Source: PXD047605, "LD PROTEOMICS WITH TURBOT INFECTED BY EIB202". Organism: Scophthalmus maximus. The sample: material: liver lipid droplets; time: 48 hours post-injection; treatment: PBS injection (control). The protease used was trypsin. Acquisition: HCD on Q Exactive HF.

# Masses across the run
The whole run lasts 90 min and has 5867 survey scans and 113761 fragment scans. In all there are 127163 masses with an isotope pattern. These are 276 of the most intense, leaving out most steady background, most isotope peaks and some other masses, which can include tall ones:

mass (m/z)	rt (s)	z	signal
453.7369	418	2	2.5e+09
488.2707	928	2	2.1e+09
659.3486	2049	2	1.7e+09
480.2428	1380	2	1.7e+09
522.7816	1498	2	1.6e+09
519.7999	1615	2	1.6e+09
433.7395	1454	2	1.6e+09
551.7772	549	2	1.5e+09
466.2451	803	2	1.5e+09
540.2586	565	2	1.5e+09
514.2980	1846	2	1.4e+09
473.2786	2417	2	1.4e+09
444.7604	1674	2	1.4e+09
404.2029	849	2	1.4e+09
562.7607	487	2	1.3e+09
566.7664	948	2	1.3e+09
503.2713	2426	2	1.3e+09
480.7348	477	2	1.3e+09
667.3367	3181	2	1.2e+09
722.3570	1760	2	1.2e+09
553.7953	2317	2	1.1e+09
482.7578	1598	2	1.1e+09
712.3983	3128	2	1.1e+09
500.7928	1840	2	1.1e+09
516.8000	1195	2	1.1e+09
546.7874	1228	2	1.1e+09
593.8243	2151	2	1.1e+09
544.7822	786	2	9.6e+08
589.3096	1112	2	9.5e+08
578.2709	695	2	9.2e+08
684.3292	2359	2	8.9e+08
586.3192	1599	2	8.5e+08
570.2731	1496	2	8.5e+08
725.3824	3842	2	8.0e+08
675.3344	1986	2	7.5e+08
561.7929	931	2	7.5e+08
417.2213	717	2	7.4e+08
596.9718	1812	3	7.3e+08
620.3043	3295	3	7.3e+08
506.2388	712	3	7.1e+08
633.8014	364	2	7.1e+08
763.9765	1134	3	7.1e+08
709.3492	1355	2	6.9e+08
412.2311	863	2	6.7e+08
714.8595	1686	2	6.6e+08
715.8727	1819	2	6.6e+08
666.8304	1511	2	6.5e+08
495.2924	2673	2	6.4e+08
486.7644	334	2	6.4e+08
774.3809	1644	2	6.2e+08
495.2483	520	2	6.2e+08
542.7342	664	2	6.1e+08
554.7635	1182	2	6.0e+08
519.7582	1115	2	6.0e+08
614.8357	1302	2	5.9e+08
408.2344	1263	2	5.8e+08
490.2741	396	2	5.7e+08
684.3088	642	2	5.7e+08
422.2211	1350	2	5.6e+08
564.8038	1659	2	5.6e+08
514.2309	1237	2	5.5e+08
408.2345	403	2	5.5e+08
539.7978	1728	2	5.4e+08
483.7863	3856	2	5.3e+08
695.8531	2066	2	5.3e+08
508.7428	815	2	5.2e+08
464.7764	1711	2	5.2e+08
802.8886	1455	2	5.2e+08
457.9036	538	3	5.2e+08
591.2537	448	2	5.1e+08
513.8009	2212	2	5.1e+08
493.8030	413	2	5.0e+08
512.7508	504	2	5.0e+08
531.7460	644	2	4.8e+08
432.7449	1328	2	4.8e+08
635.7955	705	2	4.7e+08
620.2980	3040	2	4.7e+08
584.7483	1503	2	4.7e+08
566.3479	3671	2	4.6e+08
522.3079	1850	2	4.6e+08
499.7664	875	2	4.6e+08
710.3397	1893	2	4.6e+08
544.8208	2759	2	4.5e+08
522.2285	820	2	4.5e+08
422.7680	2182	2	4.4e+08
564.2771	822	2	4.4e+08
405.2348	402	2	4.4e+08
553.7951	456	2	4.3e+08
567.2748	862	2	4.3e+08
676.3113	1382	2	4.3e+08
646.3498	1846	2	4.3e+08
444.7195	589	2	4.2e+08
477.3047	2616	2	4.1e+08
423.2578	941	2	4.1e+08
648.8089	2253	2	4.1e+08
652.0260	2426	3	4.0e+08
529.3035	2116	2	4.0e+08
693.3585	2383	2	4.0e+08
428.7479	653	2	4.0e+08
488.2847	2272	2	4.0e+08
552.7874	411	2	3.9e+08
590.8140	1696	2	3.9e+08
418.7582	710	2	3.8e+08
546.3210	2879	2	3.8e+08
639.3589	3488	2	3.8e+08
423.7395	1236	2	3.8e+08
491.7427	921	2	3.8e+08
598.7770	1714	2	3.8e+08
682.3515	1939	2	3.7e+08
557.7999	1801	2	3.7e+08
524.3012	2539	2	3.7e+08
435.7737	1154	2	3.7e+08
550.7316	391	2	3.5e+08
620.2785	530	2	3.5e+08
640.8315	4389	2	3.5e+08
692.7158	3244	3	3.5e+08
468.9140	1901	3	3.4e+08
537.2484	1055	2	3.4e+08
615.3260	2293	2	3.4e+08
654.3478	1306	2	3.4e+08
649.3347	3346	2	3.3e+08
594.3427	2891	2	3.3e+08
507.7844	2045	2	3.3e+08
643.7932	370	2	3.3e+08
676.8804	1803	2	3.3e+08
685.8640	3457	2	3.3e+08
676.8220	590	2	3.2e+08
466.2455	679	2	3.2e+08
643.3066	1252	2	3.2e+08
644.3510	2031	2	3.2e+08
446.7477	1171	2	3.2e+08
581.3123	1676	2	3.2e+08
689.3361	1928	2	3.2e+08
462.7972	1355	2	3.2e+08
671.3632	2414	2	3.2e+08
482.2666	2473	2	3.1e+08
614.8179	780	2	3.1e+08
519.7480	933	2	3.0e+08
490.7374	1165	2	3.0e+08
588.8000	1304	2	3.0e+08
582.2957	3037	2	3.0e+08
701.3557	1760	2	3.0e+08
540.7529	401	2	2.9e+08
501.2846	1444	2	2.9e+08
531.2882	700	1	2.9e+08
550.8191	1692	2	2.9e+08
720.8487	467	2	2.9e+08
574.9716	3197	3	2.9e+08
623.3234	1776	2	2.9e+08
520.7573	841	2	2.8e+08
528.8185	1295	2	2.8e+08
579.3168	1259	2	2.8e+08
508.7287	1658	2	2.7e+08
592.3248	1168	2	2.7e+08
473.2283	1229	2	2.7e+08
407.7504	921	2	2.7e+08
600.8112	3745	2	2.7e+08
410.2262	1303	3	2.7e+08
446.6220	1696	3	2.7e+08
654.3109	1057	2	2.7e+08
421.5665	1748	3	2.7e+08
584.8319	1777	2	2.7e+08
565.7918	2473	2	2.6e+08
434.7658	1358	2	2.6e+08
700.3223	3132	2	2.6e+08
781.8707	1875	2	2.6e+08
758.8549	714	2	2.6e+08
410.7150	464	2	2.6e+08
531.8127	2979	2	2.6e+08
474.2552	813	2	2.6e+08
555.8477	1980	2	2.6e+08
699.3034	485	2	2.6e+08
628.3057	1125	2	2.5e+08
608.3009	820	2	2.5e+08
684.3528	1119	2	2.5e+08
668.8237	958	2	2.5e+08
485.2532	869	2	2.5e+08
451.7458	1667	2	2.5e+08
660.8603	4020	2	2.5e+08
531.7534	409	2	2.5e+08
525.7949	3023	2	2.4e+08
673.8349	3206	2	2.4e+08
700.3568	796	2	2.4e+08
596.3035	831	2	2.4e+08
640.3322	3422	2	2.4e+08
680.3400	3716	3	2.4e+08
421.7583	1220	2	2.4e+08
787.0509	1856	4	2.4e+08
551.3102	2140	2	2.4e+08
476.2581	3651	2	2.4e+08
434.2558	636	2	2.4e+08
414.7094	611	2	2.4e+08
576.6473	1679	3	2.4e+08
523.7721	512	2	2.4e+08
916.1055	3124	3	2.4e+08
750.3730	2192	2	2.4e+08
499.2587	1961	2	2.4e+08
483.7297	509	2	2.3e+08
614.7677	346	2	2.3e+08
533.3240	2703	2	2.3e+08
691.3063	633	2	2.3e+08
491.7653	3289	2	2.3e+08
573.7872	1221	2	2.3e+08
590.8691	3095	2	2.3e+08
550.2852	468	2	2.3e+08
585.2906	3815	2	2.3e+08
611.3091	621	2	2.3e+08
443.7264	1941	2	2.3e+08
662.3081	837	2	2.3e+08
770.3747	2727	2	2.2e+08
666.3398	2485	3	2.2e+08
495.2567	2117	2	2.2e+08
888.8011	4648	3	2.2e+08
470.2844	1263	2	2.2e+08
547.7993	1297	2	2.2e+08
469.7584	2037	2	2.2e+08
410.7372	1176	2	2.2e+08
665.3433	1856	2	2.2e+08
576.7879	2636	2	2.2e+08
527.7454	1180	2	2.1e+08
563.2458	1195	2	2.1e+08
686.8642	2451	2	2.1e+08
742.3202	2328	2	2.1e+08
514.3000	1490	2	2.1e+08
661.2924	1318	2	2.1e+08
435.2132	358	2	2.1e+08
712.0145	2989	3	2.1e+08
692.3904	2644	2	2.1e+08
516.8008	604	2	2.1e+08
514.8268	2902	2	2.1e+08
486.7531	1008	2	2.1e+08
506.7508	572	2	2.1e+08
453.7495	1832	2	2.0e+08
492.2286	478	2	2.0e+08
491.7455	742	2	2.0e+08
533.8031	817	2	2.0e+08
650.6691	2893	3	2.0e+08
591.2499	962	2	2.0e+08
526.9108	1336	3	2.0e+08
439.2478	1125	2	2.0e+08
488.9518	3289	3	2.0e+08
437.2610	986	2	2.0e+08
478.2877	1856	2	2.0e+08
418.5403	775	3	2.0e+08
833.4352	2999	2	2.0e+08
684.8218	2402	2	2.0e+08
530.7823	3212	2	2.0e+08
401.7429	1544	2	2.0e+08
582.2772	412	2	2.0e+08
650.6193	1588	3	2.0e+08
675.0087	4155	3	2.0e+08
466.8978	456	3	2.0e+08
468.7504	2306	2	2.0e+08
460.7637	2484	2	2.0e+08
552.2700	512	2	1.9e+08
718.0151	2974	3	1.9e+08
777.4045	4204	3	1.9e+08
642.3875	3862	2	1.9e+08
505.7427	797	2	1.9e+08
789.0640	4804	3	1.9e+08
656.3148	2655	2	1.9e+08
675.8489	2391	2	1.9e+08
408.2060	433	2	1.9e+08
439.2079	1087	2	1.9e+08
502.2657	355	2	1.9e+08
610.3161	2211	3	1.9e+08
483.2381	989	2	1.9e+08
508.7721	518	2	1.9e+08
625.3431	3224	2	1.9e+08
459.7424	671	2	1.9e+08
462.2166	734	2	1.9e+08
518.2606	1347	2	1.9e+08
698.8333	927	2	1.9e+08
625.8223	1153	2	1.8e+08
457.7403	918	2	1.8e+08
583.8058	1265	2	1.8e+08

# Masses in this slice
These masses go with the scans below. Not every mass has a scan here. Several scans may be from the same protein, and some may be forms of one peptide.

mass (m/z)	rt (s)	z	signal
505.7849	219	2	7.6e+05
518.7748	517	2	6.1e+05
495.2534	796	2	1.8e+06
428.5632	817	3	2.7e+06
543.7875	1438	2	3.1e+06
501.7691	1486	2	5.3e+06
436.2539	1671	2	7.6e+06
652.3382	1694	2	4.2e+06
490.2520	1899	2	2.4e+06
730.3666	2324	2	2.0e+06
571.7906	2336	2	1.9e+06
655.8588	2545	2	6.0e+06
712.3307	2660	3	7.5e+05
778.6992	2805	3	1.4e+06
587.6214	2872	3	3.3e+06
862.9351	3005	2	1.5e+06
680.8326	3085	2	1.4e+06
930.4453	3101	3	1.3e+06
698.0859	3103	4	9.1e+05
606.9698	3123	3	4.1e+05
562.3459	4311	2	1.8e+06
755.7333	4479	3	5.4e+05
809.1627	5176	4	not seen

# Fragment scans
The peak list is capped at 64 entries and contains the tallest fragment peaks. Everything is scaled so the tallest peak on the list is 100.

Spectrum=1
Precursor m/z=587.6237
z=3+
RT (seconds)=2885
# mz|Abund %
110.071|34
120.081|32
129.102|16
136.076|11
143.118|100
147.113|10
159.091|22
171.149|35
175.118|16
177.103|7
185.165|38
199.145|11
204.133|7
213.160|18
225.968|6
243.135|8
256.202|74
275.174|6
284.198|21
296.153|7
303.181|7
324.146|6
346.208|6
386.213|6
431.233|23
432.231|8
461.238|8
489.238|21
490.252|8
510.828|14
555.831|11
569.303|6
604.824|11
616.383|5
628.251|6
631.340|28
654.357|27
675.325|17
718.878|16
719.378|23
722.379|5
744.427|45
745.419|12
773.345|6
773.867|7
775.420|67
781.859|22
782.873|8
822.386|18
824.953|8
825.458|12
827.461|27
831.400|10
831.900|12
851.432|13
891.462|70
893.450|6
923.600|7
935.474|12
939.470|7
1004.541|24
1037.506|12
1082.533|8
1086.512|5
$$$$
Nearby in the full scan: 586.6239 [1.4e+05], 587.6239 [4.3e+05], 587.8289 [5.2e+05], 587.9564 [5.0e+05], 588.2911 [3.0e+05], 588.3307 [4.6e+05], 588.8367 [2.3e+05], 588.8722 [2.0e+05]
Best match: VVNNDHFLFWGEAGR [very high]
Ions assigned:
- 110.071: imm H
- 120.081: imm F
- 159.091: imm W
- 171.149: a2
- 175.118: y1
- 199.145: b2
- 303.181: y3
- 461.238: b8-H2O++
- 489.238: y5
- 675.325: y6
- 773.345: y13-NH3++
- 781.859: y13++
- 822.386: y7
- 831.400: y14++
- 831.900: y14++ 13C
- 935.474: y8
- 939.470: b8
- 1082.533: y9

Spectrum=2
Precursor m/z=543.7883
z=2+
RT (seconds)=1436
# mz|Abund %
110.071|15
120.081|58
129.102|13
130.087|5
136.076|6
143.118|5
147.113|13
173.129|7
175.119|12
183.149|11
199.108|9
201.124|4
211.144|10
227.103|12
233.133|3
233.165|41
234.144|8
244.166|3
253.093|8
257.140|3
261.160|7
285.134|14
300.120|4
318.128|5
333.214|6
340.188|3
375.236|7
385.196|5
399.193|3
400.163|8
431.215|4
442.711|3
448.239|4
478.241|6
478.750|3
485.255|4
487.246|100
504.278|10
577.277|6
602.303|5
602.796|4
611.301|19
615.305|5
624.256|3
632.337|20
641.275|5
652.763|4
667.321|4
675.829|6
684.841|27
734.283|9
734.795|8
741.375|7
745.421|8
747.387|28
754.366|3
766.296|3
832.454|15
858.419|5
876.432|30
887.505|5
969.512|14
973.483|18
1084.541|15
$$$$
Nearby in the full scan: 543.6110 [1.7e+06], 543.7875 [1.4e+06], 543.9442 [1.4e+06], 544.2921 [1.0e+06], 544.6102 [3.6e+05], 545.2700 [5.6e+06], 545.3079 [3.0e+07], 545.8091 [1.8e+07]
Best match: LPEGLEDVSK [very high]
Ions assigned:
- 129.102: y1-H2O
- 130.087: y1-NH3
- 147.113: y1
- 183.149: a2
- 211.144: b2
- 234.144: y2
- 333.214: y3
- 340.188: b3
- 431.215: y4-NH3
- 448.239: y4
- 478.241: y9-H2O++
- 487.246: y9++
- 577.277: y5
- 641.275: int PEGLED
- 747.387: y7
- 754.366: b7
- 858.419: y8-H2O
- 876.432: y8
- 973.483: y9
Further peaks fit a co-eluting peptide: FIFHDHSLQETVR (3+), giving y1 175.119, b2 261.160, y3 375.236, y4 504.278, y5 632.337, y6 745.421, y7 832.454, y8 969.512, y9 1084.541

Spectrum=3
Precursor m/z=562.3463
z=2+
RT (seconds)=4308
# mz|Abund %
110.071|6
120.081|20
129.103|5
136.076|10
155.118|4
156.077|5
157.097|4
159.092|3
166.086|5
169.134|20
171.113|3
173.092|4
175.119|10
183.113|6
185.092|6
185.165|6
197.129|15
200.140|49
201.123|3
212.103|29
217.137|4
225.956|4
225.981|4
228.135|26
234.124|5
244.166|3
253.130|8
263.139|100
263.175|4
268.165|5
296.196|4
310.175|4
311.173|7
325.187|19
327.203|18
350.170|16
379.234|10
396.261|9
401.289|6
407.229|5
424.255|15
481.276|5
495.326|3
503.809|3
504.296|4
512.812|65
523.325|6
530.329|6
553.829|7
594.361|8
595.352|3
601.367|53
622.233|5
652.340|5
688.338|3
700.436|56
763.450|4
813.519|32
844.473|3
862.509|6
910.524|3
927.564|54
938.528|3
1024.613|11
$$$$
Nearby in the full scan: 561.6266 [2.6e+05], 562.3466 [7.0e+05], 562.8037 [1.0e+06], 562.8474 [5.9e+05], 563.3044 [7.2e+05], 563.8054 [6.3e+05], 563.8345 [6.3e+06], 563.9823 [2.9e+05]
Best match: VPNLVAELLR [very high]
Ions assigned:
- 169.134: a2
- 171.113: int VA
- 175.119: y1
- 197.129: b2
- 200.140: int NL-CO
- 212.103: int PN
- 228.135: int NL
- 311.173: b3
- 325.187: int PNL
- 327.203: int NLV
- 396.261: a4
- 401.289: y3
- 407.229: b4-NH3
- 424.255: b4
- 495.326: a5
- 503.809: y9-H2O++
- 504.296: y9-NH3++
- 512.812: y9++
- 523.325: b5
- 530.329: y4
- 553.829: precursor-NH3++
- 594.361: b6
- 601.367: y5
- 700.436: y6
- 813.519: y7
- 927.564: y8
- 1024.613: y9

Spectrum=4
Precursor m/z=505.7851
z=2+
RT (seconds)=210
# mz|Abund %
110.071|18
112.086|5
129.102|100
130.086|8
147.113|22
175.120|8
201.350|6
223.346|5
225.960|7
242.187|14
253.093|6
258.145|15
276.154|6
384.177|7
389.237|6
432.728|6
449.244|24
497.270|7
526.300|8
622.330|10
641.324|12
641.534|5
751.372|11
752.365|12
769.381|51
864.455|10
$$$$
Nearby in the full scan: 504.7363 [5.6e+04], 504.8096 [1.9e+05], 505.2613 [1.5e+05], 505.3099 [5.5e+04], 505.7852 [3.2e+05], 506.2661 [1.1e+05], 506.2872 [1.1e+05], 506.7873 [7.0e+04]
Best match: LKQDHIEK [very high]
Ions assigned:
- 110.071: imm H
- 129.102: y1-H2O
- 130.086: y1-NH3
- 147.113: y1
- 242.187: b2
- 253.093: int DH
- 258.145: y2-H2O
- 276.154: y2
- 389.237: y3
- 432.728: b7++
- 449.244: y7++
- 497.270: precursor-NH3++
- 526.300: y4
- 622.330: b5
- 641.324: y5
- 751.372: y6-H2O
- 752.365: y6-NH3
- 769.381: y6
- 864.455: b7

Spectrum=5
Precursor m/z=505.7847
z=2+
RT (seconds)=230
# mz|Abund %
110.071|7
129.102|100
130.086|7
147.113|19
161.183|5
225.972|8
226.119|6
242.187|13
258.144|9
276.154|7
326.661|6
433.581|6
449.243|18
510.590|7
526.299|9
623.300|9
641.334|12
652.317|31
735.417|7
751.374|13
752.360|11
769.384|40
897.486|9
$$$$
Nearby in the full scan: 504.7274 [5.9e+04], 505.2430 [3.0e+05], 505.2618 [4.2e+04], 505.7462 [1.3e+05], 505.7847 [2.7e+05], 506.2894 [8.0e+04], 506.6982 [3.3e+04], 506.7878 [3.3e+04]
The same precursor as scan 4 and at about the same time. Recurring here: scan 4's b2, y1, y2, y4, y5, y6 and y7++.
Best match: LKQDHIEK [very high]
Ions assigned:
- 110.071: imm H
- 129.102: y1-H2O
- 130.086: y1-NH3
- 147.113: y1
- 242.187: b2
- 258.144: y2-H2O
- 276.154: y2
- 449.243: y7++
- 526.299: y4
- 641.334: y5
- 735.417: b6
- 751.374: y6-H2O
- 752.360: y6-NH3
- 769.384: y6
- 897.486: y7

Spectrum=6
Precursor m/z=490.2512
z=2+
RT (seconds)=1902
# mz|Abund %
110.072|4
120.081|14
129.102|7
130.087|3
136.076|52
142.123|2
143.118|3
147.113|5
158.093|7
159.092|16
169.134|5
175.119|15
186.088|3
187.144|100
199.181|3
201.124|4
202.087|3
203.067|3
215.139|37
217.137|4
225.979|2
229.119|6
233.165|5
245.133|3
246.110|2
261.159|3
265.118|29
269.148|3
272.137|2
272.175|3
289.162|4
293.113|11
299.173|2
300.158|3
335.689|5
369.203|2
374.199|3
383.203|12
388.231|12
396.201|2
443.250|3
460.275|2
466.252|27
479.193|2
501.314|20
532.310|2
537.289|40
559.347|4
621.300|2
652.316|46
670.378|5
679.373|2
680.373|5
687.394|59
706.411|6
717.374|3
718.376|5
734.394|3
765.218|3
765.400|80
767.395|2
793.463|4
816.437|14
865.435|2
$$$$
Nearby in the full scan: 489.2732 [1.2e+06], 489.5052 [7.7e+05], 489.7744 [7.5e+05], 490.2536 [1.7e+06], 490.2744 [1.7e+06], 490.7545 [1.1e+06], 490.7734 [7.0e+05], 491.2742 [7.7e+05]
Best match: YEWLVNR [very high]
Ions assigned:
- 136.076: imm Y
- 158.093: y1-NH3
- 159.092: imm W
- 175.119: y1
- 265.118: a2
- 272.137: y2-NH3
- 289.162: y2
- 293.113: b2
- 335.689: y5-NH3++
- 388.231: y3
- 479.193: b3
- 501.314: y4
- 687.394: y5
- 816.437: y6

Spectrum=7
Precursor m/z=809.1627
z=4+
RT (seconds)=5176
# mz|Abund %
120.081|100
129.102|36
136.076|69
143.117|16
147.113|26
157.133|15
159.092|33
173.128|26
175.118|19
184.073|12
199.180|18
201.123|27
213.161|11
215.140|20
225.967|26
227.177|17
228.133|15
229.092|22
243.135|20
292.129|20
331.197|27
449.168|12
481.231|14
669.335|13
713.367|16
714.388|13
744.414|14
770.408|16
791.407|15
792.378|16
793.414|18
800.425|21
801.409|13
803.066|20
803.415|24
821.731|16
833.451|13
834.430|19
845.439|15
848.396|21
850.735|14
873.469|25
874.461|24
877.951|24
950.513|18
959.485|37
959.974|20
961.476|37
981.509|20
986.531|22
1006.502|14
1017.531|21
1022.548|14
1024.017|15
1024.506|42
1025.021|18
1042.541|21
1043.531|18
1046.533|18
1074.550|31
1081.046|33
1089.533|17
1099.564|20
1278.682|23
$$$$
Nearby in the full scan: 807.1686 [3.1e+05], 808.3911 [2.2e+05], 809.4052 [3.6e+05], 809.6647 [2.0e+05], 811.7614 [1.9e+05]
Best match: AKEDFQELLLEYSELFYELEVDAKPSK [very high]
Ions assigned:
- 120.081: imm F
- 129.102: y1-H2O
- 136.076: imm Y
- 147.113: y1
- 331.197: y3
- 481.231: b8++
- 713.367: y12++
- 744.414: y7
- 791.407: y26++++
- 834.430: y14++
- 848.396: b14++
- 873.469: y8
- 877.951: y15++
- 959.485: y16++
- 961.476: b8
- 1024.017: y17++
- 1074.550: b9
- 1278.682: y11

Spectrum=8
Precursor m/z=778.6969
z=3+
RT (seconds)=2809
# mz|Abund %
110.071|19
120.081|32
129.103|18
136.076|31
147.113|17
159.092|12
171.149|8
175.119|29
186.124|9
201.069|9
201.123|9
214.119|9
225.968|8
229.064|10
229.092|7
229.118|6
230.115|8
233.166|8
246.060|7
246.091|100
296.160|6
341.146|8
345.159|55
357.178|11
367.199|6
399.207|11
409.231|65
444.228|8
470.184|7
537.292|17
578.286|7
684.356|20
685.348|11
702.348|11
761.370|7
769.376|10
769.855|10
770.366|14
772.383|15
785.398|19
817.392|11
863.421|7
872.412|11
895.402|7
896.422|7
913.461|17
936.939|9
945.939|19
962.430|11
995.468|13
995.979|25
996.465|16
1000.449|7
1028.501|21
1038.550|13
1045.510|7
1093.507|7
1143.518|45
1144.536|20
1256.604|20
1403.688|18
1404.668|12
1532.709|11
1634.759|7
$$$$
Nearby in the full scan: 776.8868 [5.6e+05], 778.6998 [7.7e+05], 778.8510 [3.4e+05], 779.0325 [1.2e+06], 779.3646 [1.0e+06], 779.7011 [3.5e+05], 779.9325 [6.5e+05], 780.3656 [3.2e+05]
Best match: MNVVEQTEFIDDQTFQPHR [very high]
Ions assigned:
- 110.071: imm H
- 120.081: imm F
- 175.119: y1
- 186.124: int NV-CO
- 201.123: int VE-CO
- 214.119: int NV
- 229.064: b2-NH3
- 229.118: int VE
- 230.115: int QT
- 246.091: b2
- 345.159: b3
- 357.178: int VEQ
- 409.231: y3
- 444.228: b4
- 537.292: y4
- 684.356: y5
- 702.348: y11++
- 785.398: y6
- 817.392: y13++
- 872.412: y14-H2O++
- 896.422: y7-NH3
- 913.461: y7
- 936.939: y15-H2O++
- 945.939: y15++
- 995.468: y16++
- 1028.501: y8
- 1093.507: y18-NH3++
- 1143.518: y9
- 1256.604: y10
- 1403.688: y11
- 1532.709: y12

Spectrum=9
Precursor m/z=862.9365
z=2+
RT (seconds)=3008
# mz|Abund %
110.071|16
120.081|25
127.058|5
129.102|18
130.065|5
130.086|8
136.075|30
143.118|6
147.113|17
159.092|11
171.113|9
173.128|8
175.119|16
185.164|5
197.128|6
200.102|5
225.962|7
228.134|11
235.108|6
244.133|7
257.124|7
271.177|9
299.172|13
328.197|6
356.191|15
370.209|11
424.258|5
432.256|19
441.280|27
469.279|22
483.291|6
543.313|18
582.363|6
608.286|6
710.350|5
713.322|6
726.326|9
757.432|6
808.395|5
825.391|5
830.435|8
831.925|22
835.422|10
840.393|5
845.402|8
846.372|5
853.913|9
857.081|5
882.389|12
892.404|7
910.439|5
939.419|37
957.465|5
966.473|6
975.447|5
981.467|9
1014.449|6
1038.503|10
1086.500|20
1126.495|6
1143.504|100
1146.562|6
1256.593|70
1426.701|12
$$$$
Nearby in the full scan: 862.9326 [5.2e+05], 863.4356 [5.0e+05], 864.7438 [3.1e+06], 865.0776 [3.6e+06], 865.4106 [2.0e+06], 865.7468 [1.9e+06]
Best match: VAGAGIIGFGGDYDGVTR [very high]
Ions assigned:
- 120.081: imm F
- 136.075: imm Y
- 143.118: a2
- 171.113: b2
- 175.119: y1
- 200.102: int AGA
- 228.134: b3
- 257.124: int AGAG
- 271.177: a4
- 299.172: b4
- 328.197: a5
- 356.191: b5
- 432.256: y4
- 441.280: a6
- 469.279: b6
- 582.363: b7
- 710.350: y6
- 882.389: y8
- 939.419: y9
- 1086.500: y10
- 1126.495: y11-NH3
- 1143.504: y11
- 1256.593: y12
- 1426.701: y14

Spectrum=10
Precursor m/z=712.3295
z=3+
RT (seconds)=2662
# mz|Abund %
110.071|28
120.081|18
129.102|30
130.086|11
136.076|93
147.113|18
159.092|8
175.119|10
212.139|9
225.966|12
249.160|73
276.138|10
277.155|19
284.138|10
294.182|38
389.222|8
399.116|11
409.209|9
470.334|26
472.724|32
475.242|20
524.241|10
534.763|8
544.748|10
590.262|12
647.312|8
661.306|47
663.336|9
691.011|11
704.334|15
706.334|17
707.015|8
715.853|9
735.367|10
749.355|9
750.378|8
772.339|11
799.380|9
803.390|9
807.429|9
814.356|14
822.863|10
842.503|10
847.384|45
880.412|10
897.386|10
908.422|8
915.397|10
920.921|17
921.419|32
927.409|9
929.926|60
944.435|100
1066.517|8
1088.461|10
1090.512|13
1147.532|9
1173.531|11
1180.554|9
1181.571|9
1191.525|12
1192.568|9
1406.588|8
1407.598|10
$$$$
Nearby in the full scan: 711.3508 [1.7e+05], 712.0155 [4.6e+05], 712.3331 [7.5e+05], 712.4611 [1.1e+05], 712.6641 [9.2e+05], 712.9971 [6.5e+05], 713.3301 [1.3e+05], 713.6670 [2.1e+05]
Best match: YLTLTHSC[Carbamidomethyl]NTPWADNWR [very high]
Ions assigned:
- 110.071: imm H
- 136.076: imm Y
- 159.092: imm W
- 175.119: y1
- 249.160: a2
- 277.155: b2
- 284.138: int PW
- 472.724: y7++
- 475.242: y3
- 590.262: y4
- 661.306: y5
- 706.334: precursor-H2O+++
- 772.339: y12++
- 822.863: y13++
- 847.384: y6
- 920.921: y15-H2O++
- 921.419: y15-NH3++
- 927.409: y7-NH3
- 929.926: y15++
- 944.435: y7
- 1090.512: b9
- 1173.531: b10-H2O
- 1191.525: b10
- 1406.588: y11
- 1407.598: y11 13C
Further peaks fit a co-eluting peptide: M[Oxidation]KLEADLHNMQGLVEDFK (3+), giving y1 147.113, b2 276.138, y2 294.182, b3 389.222, y3 409.209, b6 704.334, y7 807.429

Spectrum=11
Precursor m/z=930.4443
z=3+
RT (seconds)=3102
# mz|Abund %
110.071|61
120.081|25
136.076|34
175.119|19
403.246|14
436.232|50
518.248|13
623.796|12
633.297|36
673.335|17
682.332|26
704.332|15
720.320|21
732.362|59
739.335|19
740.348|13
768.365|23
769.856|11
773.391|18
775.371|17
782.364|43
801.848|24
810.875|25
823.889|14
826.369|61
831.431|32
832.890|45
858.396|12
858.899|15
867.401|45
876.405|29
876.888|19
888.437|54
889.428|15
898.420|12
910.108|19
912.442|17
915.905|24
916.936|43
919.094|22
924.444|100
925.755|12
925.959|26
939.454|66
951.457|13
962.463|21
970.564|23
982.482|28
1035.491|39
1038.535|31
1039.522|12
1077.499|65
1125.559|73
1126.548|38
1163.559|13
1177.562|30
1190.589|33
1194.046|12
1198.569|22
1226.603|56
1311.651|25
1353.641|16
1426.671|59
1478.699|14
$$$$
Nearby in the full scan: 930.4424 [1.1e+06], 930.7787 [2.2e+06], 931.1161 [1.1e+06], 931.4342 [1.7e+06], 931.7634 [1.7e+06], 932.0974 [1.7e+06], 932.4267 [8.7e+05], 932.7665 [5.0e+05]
Best match: FVRPSADDFYLDHTSVLSTSDFGGR [very high]
Ions assigned:
- 110.071: imm H
- 120.081: imm F
- 136.076: imm Y
- 175.119: y1
- 403.246: b3
- 436.232: y4
- 518.248: b9++
- 673.335: y13-H2O++
- 682.332: y13++
- 739.335: y7
- 773.391: b7
- 782.364: b13++
- 823.889: b14-H2O++
- 826.369: y8
- 832.890: b14++
- 867.401: b15-H2O++
- 876.405: b15++
- 916.936: b16-H2O++
- 924.444: precursor-H2O+++
- 939.454: y9
- 951.457: y17++
- 982.482: b17++
- 1035.491: b9
- 1038.535: y10
- 1125.559: y11
- 1177.562: b21++
- 1194.046: y22++
- 1198.569: b10
- 1226.603: y12
- 1311.651: b11
- 1426.671: b12
- 1478.699: y14
Further peaks fit a co-eluting peptide: GRPTYEALM[Oxidation]QM[Oxidation]EYLDMVVNESQR (3+), giving y5 633.297, y6 732.362, b7 775.371, y7 831.431, y9 1077.499, b10 1163.559, y10 1190.589, y11 1353.641

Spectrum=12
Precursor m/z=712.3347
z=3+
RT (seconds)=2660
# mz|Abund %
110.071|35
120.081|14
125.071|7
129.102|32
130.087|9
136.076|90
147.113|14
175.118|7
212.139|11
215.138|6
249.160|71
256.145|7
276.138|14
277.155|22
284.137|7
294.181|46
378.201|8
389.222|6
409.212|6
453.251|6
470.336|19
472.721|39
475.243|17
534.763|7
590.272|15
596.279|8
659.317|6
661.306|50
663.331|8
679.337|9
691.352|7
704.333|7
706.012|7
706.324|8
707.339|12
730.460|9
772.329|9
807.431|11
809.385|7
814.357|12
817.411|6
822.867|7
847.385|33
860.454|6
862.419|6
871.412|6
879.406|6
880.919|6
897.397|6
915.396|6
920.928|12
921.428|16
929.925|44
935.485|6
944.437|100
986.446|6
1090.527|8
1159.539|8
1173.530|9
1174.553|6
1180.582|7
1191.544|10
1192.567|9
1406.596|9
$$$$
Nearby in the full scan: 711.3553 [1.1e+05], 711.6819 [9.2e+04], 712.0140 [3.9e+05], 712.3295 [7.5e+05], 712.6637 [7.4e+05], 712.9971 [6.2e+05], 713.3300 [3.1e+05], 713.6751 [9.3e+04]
The same precursor as scan 10 and at about the same time. Recurring here: scan 10's y5, y6, y7, y7++, y11, y12++, y13++ and y15++.
Best match: YLTLTHSC[Carbamidomethyl]NTPWADNWR [high]
Ions assigned:
- 110.071: imm H
- 136.076: imm Y
- 175.118: y1
- 215.138: int LT
- 249.160: a2
- 277.155: b2
- 378.201: b3
- 472.721: y7++
- 475.243: y3
- 590.272: y4
- 596.279: b10++
- 661.306: y5
- 706.324: precursor-H2O+++
- 772.329: y12++
- 822.867: y13++
- 847.385: y6
- 879.406: y14++
- 920.928: y15-H2O++
- 921.428: y15-H2O++ 13C
- 929.925: y15++
- 944.437: y7
- 986.446: y16++
- 1159.539: y9
- 1173.530: b10-H2O
- 1191.544: b10
- 1406.596: y11
Further peaks fit a co-eluting peptide: M[Oxidation]KLEADLHNMQGLVEDFK (3+), giving y1 147.113, b2 276.138, y2 294.181, b3 389.222, y3 409.212, b6 704.333, y7 807.431, b7 817.411, y8 935.485

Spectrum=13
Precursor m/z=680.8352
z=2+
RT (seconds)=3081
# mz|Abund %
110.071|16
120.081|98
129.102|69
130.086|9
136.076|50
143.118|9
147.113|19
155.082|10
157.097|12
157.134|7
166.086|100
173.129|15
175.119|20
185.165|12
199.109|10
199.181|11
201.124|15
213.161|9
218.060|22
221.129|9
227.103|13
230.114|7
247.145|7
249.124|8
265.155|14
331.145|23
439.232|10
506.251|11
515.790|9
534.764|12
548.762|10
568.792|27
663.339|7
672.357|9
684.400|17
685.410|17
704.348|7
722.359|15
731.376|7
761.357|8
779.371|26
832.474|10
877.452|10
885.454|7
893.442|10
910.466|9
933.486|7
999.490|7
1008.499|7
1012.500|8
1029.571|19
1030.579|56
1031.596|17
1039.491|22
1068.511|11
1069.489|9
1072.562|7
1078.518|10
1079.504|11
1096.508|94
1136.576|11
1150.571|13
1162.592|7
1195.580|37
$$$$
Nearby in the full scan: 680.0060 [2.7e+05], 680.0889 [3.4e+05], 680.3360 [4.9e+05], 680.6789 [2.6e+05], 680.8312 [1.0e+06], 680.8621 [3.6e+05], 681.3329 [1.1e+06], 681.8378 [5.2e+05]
Best match: unknown

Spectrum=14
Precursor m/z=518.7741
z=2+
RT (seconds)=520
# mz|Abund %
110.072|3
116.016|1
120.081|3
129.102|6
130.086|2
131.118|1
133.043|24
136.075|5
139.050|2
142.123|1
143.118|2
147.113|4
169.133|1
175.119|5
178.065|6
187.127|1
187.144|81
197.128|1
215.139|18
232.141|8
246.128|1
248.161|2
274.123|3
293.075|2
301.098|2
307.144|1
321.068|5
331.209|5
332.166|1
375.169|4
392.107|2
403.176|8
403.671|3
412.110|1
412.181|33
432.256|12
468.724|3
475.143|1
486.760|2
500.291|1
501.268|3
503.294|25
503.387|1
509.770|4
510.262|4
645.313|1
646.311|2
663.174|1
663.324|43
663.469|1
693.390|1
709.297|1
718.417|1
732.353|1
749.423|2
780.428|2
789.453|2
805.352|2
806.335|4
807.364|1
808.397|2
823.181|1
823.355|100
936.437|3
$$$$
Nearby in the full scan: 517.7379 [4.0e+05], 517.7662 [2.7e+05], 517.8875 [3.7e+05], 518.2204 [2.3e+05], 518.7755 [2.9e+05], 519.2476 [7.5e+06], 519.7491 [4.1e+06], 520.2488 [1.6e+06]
Best match: no peptide assigned
A peptide near this m/z would explain some peaks: TLC[Carbamidomethyl]C[Carbamidomethyl]ATVGR (2+), giving y1 175.119, b2 215.139, y2 232.141, y3 331.209, b3 375.169, y4 432.256, y5 503.294, y6 663.324, y7 823.355, y8 936.437

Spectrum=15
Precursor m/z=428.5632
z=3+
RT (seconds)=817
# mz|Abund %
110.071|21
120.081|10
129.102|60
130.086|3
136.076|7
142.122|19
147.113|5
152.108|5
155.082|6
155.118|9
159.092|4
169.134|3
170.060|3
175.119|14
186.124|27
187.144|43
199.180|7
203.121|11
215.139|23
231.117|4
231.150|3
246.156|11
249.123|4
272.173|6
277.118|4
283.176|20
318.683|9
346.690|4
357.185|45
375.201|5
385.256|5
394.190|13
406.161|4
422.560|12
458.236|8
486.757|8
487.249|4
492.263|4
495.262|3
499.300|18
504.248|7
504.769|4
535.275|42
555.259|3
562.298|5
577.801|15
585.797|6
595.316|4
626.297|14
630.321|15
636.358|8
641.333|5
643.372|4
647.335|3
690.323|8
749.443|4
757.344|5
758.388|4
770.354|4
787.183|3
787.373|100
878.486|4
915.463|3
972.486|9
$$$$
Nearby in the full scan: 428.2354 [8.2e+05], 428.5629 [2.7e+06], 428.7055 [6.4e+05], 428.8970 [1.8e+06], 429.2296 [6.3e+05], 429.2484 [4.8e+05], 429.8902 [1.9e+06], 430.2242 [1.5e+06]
Best match: ITPGKPWEEAR [very high]
Ions assigned:
- 155.082: int PG
- 159.092: imm W
- 175.119: y1
- 186.124: int GK
- 187.144: a2
- 215.139: b2
- 246.156: y2
- 283.176: int PGK
- 357.185: y3-H2O
- 375.201: y3
- 394.190: y6++
- 422.560: precursor-H2O+++
- 458.236: y7++
- 486.757: y8++
- 504.248: y4
- 535.275: y9++
- 585.797: y10++
- 690.323: y5
- 770.354: y6-NH3
- 787.373: y6
- 915.463: y7
- 972.486: y8

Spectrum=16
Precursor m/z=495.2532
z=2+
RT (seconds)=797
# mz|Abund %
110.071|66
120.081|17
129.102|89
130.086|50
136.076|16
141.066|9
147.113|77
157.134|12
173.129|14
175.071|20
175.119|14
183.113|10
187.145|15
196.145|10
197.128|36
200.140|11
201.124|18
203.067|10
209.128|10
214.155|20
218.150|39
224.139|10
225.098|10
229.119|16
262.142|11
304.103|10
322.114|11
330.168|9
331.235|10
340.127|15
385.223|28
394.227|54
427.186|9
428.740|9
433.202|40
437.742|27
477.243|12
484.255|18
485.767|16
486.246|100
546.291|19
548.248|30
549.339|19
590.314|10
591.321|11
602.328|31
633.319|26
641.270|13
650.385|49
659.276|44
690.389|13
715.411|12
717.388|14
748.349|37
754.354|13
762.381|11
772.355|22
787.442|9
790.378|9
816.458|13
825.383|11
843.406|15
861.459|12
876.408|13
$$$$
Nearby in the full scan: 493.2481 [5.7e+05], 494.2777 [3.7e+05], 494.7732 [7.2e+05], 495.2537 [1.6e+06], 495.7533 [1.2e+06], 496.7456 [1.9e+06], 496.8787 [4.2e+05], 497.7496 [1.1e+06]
Best match: DSHTFALAK [high]
Ions assigned:
- 110.071: imm H
- 120.081: imm F
- 129.102: y1-H2O
- 130.086: y1-NH3
- 147.113: y1
- 175.071: a2
- 200.140: y2-H2O
- 201.124: y2-NH3
- 203.067: b2
- 218.150: y2
- 225.098: int SH
- 322.114: b3-H2O
- 331.235: y3
- 340.127: b3
- 385.223: y7-H2O++
- 394.227: y7++
- 428.740: y8-H2O++
- 437.742: y8++
- 486.246: precursor-H2O++
- 549.339: y5
- 641.270: b6-H2O
- 650.385: y6
- 659.276: b6
- 754.354: b7-H2O
- 772.355: b7
- 787.442: y7
- 825.383: b8-H2O
- 843.406: b8
Further peaks fit a co-eluting peptide: QLDSLGNDK (2+), giving y2 262.142, y4 433.202, y5 546.291, y6 633.319, y7 748.349

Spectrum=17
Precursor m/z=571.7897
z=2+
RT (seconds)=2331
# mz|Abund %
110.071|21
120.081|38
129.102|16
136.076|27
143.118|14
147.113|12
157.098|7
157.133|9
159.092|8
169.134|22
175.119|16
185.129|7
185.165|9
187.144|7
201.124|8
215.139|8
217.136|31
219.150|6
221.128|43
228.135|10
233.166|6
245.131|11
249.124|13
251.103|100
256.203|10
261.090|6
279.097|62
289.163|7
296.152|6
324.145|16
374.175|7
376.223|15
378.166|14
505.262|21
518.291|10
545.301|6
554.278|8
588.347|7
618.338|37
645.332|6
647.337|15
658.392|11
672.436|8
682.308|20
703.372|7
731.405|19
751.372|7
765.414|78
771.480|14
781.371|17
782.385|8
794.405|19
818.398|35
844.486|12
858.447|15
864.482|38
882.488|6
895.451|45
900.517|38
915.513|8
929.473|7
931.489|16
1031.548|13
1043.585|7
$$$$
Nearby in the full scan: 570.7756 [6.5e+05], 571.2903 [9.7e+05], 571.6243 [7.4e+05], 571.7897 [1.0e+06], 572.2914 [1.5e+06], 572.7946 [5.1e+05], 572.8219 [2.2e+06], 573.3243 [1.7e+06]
Best match: DYVFLEGTAK [very high]
Ions assigned:
- 120.081: imm F
- 129.102: y1-H2O
- 136.076: imm Y
- 147.113: y1
- 201.124: y2-NH3
- 251.103: a2
- 261.090: b2-H2O
- 279.097: b2
- 376.223: y4
- 378.166: b3
- 505.262: y5
- 765.414: y7
- 864.482: y8

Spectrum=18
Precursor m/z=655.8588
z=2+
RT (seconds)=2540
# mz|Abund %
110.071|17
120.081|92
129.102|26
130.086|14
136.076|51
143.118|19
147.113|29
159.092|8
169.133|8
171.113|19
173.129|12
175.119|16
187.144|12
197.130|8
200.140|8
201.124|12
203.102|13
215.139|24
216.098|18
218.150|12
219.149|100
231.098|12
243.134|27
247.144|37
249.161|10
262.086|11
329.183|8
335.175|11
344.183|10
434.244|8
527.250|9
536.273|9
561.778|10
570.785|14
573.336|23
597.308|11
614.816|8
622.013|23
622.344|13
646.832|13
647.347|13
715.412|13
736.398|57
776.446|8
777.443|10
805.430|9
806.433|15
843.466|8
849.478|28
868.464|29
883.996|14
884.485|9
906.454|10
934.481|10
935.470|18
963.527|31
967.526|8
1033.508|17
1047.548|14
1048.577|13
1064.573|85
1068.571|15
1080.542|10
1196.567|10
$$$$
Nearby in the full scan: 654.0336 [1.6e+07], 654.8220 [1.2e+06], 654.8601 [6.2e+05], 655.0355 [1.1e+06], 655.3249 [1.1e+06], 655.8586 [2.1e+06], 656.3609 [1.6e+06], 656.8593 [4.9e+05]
Best match: FVTNLYNQLAK [very high]
Ions assigned:
- 120.081: imm F
- 129.102: y1-H2O
- 130.086: y1-NH3
- 136.076: imm Y
- 147.113: y1
- 200.140: y2-H2O
- 201.124: y2-NH3
- 216.098: int TN
- 218.150: y2
- 219.149: a2
- 247.144: b2
- 329.183: int TNL
- 573.336: y5
- 647.347: precursor-NH3++
- 736.398: y6
- 849.478: y7
- 963.527: y8
- 1047.548: y9-NH3
- 1064.573: y9

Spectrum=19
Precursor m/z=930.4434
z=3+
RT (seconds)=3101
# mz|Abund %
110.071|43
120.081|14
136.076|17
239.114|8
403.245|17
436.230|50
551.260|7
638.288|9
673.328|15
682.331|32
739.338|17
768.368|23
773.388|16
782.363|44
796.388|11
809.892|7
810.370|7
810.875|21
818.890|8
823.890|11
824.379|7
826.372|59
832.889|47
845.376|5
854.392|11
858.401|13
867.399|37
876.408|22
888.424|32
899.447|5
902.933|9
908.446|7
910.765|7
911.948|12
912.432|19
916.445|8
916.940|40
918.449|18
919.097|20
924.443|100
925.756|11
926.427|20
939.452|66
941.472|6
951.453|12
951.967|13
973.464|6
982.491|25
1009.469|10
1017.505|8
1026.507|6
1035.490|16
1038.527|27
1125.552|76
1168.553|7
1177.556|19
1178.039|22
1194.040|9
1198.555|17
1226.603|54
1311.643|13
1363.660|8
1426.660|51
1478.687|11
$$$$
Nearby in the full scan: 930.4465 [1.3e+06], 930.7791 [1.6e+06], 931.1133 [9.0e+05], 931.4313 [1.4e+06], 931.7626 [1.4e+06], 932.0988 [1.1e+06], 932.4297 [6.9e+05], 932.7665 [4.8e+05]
Same precursor as scan 11 and at about the same time. The peaks in common include scan 11's y9, y10, y11, y12, y13++, y14, y17++ and y22++.
Best match: FVRPSADDFYLDHTSVLSTSDFGGR [very high]
Ions assigned:
- 110.071: imm H
- 120.081: imm F
- 136.076: imm Y
- 239.114: int HT
- 403.245: b3
- 436.230: y4
- 551.260: y5
- 638.288: y6
- 673.328: y13-H2O++
- 682.331: y13++
- 739.338: y7
- 773.388: b7
- 782.363: b13++
- 796.388: y15++
- 823.890: b14-H2O++
- 824.379: b14-NH3++
- 826.372: y8
- 832.889: b14++
- 867.399: b15-H2O++
- 876.408: b15++
- 888.424: b8
- 916.940: b16-H2O++
- 924.443: precursor-H2O+++
- 939.452: y9
- 951.453: y17++
- 973.464: b17-H2O++
- 982.491: b17++
- 1035.490: b9
- 1038.527: y10
- 1125.552: y11
- 1168.553: b21-H2O++
- 1177.556: b21++
- 1194.040: y22++
- 1198.555: b10
- 1226.603: y12
- 1311.643: b11
- 1363.660: y13
- 1426.660: b12
- 1478.687: y14

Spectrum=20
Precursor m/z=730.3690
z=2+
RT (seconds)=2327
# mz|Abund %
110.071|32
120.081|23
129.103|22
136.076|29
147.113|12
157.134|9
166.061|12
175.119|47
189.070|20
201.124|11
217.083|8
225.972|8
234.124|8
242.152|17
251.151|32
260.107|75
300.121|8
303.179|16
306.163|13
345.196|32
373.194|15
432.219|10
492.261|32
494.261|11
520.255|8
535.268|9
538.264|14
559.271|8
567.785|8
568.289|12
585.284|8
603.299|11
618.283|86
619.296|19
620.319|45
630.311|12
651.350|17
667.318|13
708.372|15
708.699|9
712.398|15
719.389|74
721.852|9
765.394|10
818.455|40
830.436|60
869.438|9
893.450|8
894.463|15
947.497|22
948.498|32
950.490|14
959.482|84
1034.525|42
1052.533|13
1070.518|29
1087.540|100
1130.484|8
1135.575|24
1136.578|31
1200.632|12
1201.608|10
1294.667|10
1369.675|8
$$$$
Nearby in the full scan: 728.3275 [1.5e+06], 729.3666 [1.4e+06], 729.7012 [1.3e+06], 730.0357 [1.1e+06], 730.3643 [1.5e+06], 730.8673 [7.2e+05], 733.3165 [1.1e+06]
Best match: MGAIQEVLGEEQR [high]
Ions assigned:
- 175.119: y1
- 189.070: b2
- 242.152: int GAI
- 260.107: b3
- 303.179: y2
- 345.196: a4
- 373.194: b4
- 432.219: y3
- 535.268: y9-H2O++
- 618.283: y5
- 721.852: precursor-NH3++
- 830.436: y7
- 959.482: y8
- 1070.518: y9-NH3
- 1087.540: y9
- 1200.632: y10
Further peaks fit a co-eluting peptide: LHTADIGGQGTTSEVVQSVMR (3+), giving b2 251.151, y4 492.261, b5 538.264, y5 620.319, b6 651.350, b7 708.372, y6 719.389, b8 765.394, y7 818.455, b9 893.450, y8 947.497, y10 1135.575

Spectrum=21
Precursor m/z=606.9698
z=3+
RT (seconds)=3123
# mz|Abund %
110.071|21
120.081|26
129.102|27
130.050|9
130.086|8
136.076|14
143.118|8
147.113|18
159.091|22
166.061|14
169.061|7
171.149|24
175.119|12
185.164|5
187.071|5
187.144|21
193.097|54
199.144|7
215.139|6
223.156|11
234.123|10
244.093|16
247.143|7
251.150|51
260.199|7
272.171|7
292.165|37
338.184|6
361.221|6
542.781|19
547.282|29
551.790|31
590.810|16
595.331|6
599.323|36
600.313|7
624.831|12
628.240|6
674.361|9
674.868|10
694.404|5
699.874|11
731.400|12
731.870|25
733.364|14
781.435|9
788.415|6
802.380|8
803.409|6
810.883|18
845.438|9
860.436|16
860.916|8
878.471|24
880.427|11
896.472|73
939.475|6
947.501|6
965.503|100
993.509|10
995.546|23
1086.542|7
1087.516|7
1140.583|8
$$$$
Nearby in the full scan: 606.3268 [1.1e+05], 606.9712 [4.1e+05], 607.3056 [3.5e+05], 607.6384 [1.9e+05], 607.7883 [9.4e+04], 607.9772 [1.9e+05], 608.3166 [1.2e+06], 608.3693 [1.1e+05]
Best match: VVNNDHFLFWGEVSR [very high]
Ions assigned:
- 110.071: imm H
- 120.081: imm F
- 159.091: imm W
- 171.149: a2
- 175.119: y1
- 199.144: b2
- 361.221: y3
- 547.282: y5
- 733.364: y6
- 802.380: y13-NH3++
- 810.883: y13++
- 880.427: y7
- 939.475: b8
- 993.509: y8
- 1086.542: b9
- 1140.583: y9

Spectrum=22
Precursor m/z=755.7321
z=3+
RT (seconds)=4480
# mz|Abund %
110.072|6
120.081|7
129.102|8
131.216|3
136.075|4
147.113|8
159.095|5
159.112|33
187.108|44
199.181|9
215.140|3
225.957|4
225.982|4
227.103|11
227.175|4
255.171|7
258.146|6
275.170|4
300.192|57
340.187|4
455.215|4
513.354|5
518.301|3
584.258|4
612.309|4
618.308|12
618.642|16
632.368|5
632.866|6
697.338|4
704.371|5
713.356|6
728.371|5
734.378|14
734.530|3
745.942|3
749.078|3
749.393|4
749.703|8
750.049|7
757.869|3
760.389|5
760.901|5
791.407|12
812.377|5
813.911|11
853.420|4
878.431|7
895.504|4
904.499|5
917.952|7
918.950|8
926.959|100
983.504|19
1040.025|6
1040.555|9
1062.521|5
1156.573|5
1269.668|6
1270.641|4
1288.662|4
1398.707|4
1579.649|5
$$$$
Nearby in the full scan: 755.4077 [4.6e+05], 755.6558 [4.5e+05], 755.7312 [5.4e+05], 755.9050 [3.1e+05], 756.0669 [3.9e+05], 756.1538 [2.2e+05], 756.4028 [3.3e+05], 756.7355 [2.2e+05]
Best match: SVLLPELDEIDHLSWSGVQK [very high]
Ions assigned:
- 110.072: imm H
- 129.102: y1-H2O
- 147.113: y1
- 159.112: a2
- 187.108: b2
- 199.181: int LL-CO
- 227.103: int PE
- 227.175: int LL
- 258.146: y2-NH3
- 275.170: y2
- 300.192: b3
- 340.187: int LPE
- 455.215: int PELD
- 518.301: y5
- 584.258: int PELDE
- 697.338: int PELDEI
- 704.371: y6
- 750.049: precursor-NH3+++
- 791.407: y7
- 813.911: y14++
- 878.431: y15++
- 904.499: y8
- 917.952: b16++
- 926.959: y16++
- 983.504: y17++
- 1040.025: y18++
- 1156.573: y10
- 1269.668: y11
- 1398.707: y12

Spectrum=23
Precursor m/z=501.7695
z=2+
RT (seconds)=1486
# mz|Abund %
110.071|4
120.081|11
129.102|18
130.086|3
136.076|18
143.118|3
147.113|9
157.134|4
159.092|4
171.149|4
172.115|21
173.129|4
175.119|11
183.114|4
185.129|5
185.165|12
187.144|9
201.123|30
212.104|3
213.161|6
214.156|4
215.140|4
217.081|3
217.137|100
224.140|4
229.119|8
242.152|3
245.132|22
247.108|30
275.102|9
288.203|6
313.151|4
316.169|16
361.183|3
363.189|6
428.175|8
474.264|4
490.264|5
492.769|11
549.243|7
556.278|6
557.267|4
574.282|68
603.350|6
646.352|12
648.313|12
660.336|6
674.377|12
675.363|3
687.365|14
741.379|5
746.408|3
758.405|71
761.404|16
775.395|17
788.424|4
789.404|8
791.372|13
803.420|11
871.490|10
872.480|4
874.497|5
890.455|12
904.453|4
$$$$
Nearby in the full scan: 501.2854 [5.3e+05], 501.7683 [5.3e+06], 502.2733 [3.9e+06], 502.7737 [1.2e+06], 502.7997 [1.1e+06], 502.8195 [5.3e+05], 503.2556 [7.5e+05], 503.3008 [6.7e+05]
Best match: QLIVEMNR [high]
Ions assigned:
- 175.119: y1
- 214.156: a2
- 224.140: b2-H2O
- 242.152: b2
- 492.769: precursor-H2O++
- 549.243: y4
- 648.313: y5
- 761.404: y6
- 874.497: y7

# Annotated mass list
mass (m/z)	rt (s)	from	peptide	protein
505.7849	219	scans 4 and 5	LKQDHIEK	Neuronal PAS domain-containing protein 1 (A0A6A4SCU9)
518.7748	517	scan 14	not assigned	-
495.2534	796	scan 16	DSHTFALAK	Neuronal PAS domain-containing protein 1 (A0A6A4SCU9)
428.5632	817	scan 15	ITPGKPWEEAR	Neuronal PAS domain-containing protein 1 (A0A6A4SCU9)
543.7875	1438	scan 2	LPEGLEDVSK	Dipeptidase (A0A6A4TMA3)
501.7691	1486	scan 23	QLIVEMNR	Dipeptidase (A0A6A4TMA3)
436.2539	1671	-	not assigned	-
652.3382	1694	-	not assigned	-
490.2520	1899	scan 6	YEWLVNR	Neuronal PAS domain-containing protein 1 (A0A6A4SCU9)
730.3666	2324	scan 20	MGAIQEVLGEEQR	Neuronal PAS domain-containing protein 1 (A0A6A4SCU9)
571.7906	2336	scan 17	DYVFLEGTAK	Neuronal PAS domain-containing protein 1 (A0A6A4SCU9)
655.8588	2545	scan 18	FVTNLYNQLAK	Neuronal PAS domain-containing protein 1 (A0A6A4SCU9)
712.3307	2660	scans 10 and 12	YLTLTHSC[Carbamidomethyl]NTPWADNWR	Dipeptidase (A0A6A4TMA3)
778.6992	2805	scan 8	MNVVEQTEFIDDQTFQPHR	Neuronal PAS domain-containing protein 1 (A0A6A4SCU9)
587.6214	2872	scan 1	VVNNDHFLFWGEAGR	Neuronal PAS domain-containing protein 1 (A0A6A4SCU9)
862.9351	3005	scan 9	VAGAGIIGFGGDYDGVTR	Dipeptidase (A0A6A4TMA3)
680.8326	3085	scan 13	not assigned	-
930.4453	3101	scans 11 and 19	FVRPSADDFYLDHTSVLSTSDFGGR	Neuronal PAS domain-containing protein 1 (A0A6A4SCU9)
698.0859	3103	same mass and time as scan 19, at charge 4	FVRPSADDFYLDHTSVLSTSDFGGR	Neuronal PAS domain-containing protein 1 (A0A6A4SCU9)
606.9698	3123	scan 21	VVNNDHFLFWGEVSR	a variant or close relative of Neuronal PAS domain-containing protein 1 (A0A6A4SCU9)
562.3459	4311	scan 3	VPNLVAELLR	Dipeptidase (A0A6A4TMA3)
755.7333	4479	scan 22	SVLLPELDEIDHLSWSGVQK	Neuronal PAS domain-containing protein 1 (A0A6A4SCU9)
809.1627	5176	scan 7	AKEDFQELLLEYSELFYELEVDAKPSK	Neuronal PAS domain-containing protein 1 (A0A6A4SCU9)

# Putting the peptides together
- Scans 1, 4, 5, 6, 7, 8, 11, 15, 16, 17, 18, 19, 20, 21 and 22: 13 peptides of Neuronal PAS domain-containing protein 1 (F2P81_017150, A0A6A4SCU9) or of its close relatives.
- Scans 2, 3, 9, 10, 12 and 23: 5 peptides of Dipeptidase (F2P81_004449, A0A6A4TMA3). These scans cover residues 142-158, 177-184 and 449-486 of its 570 residues.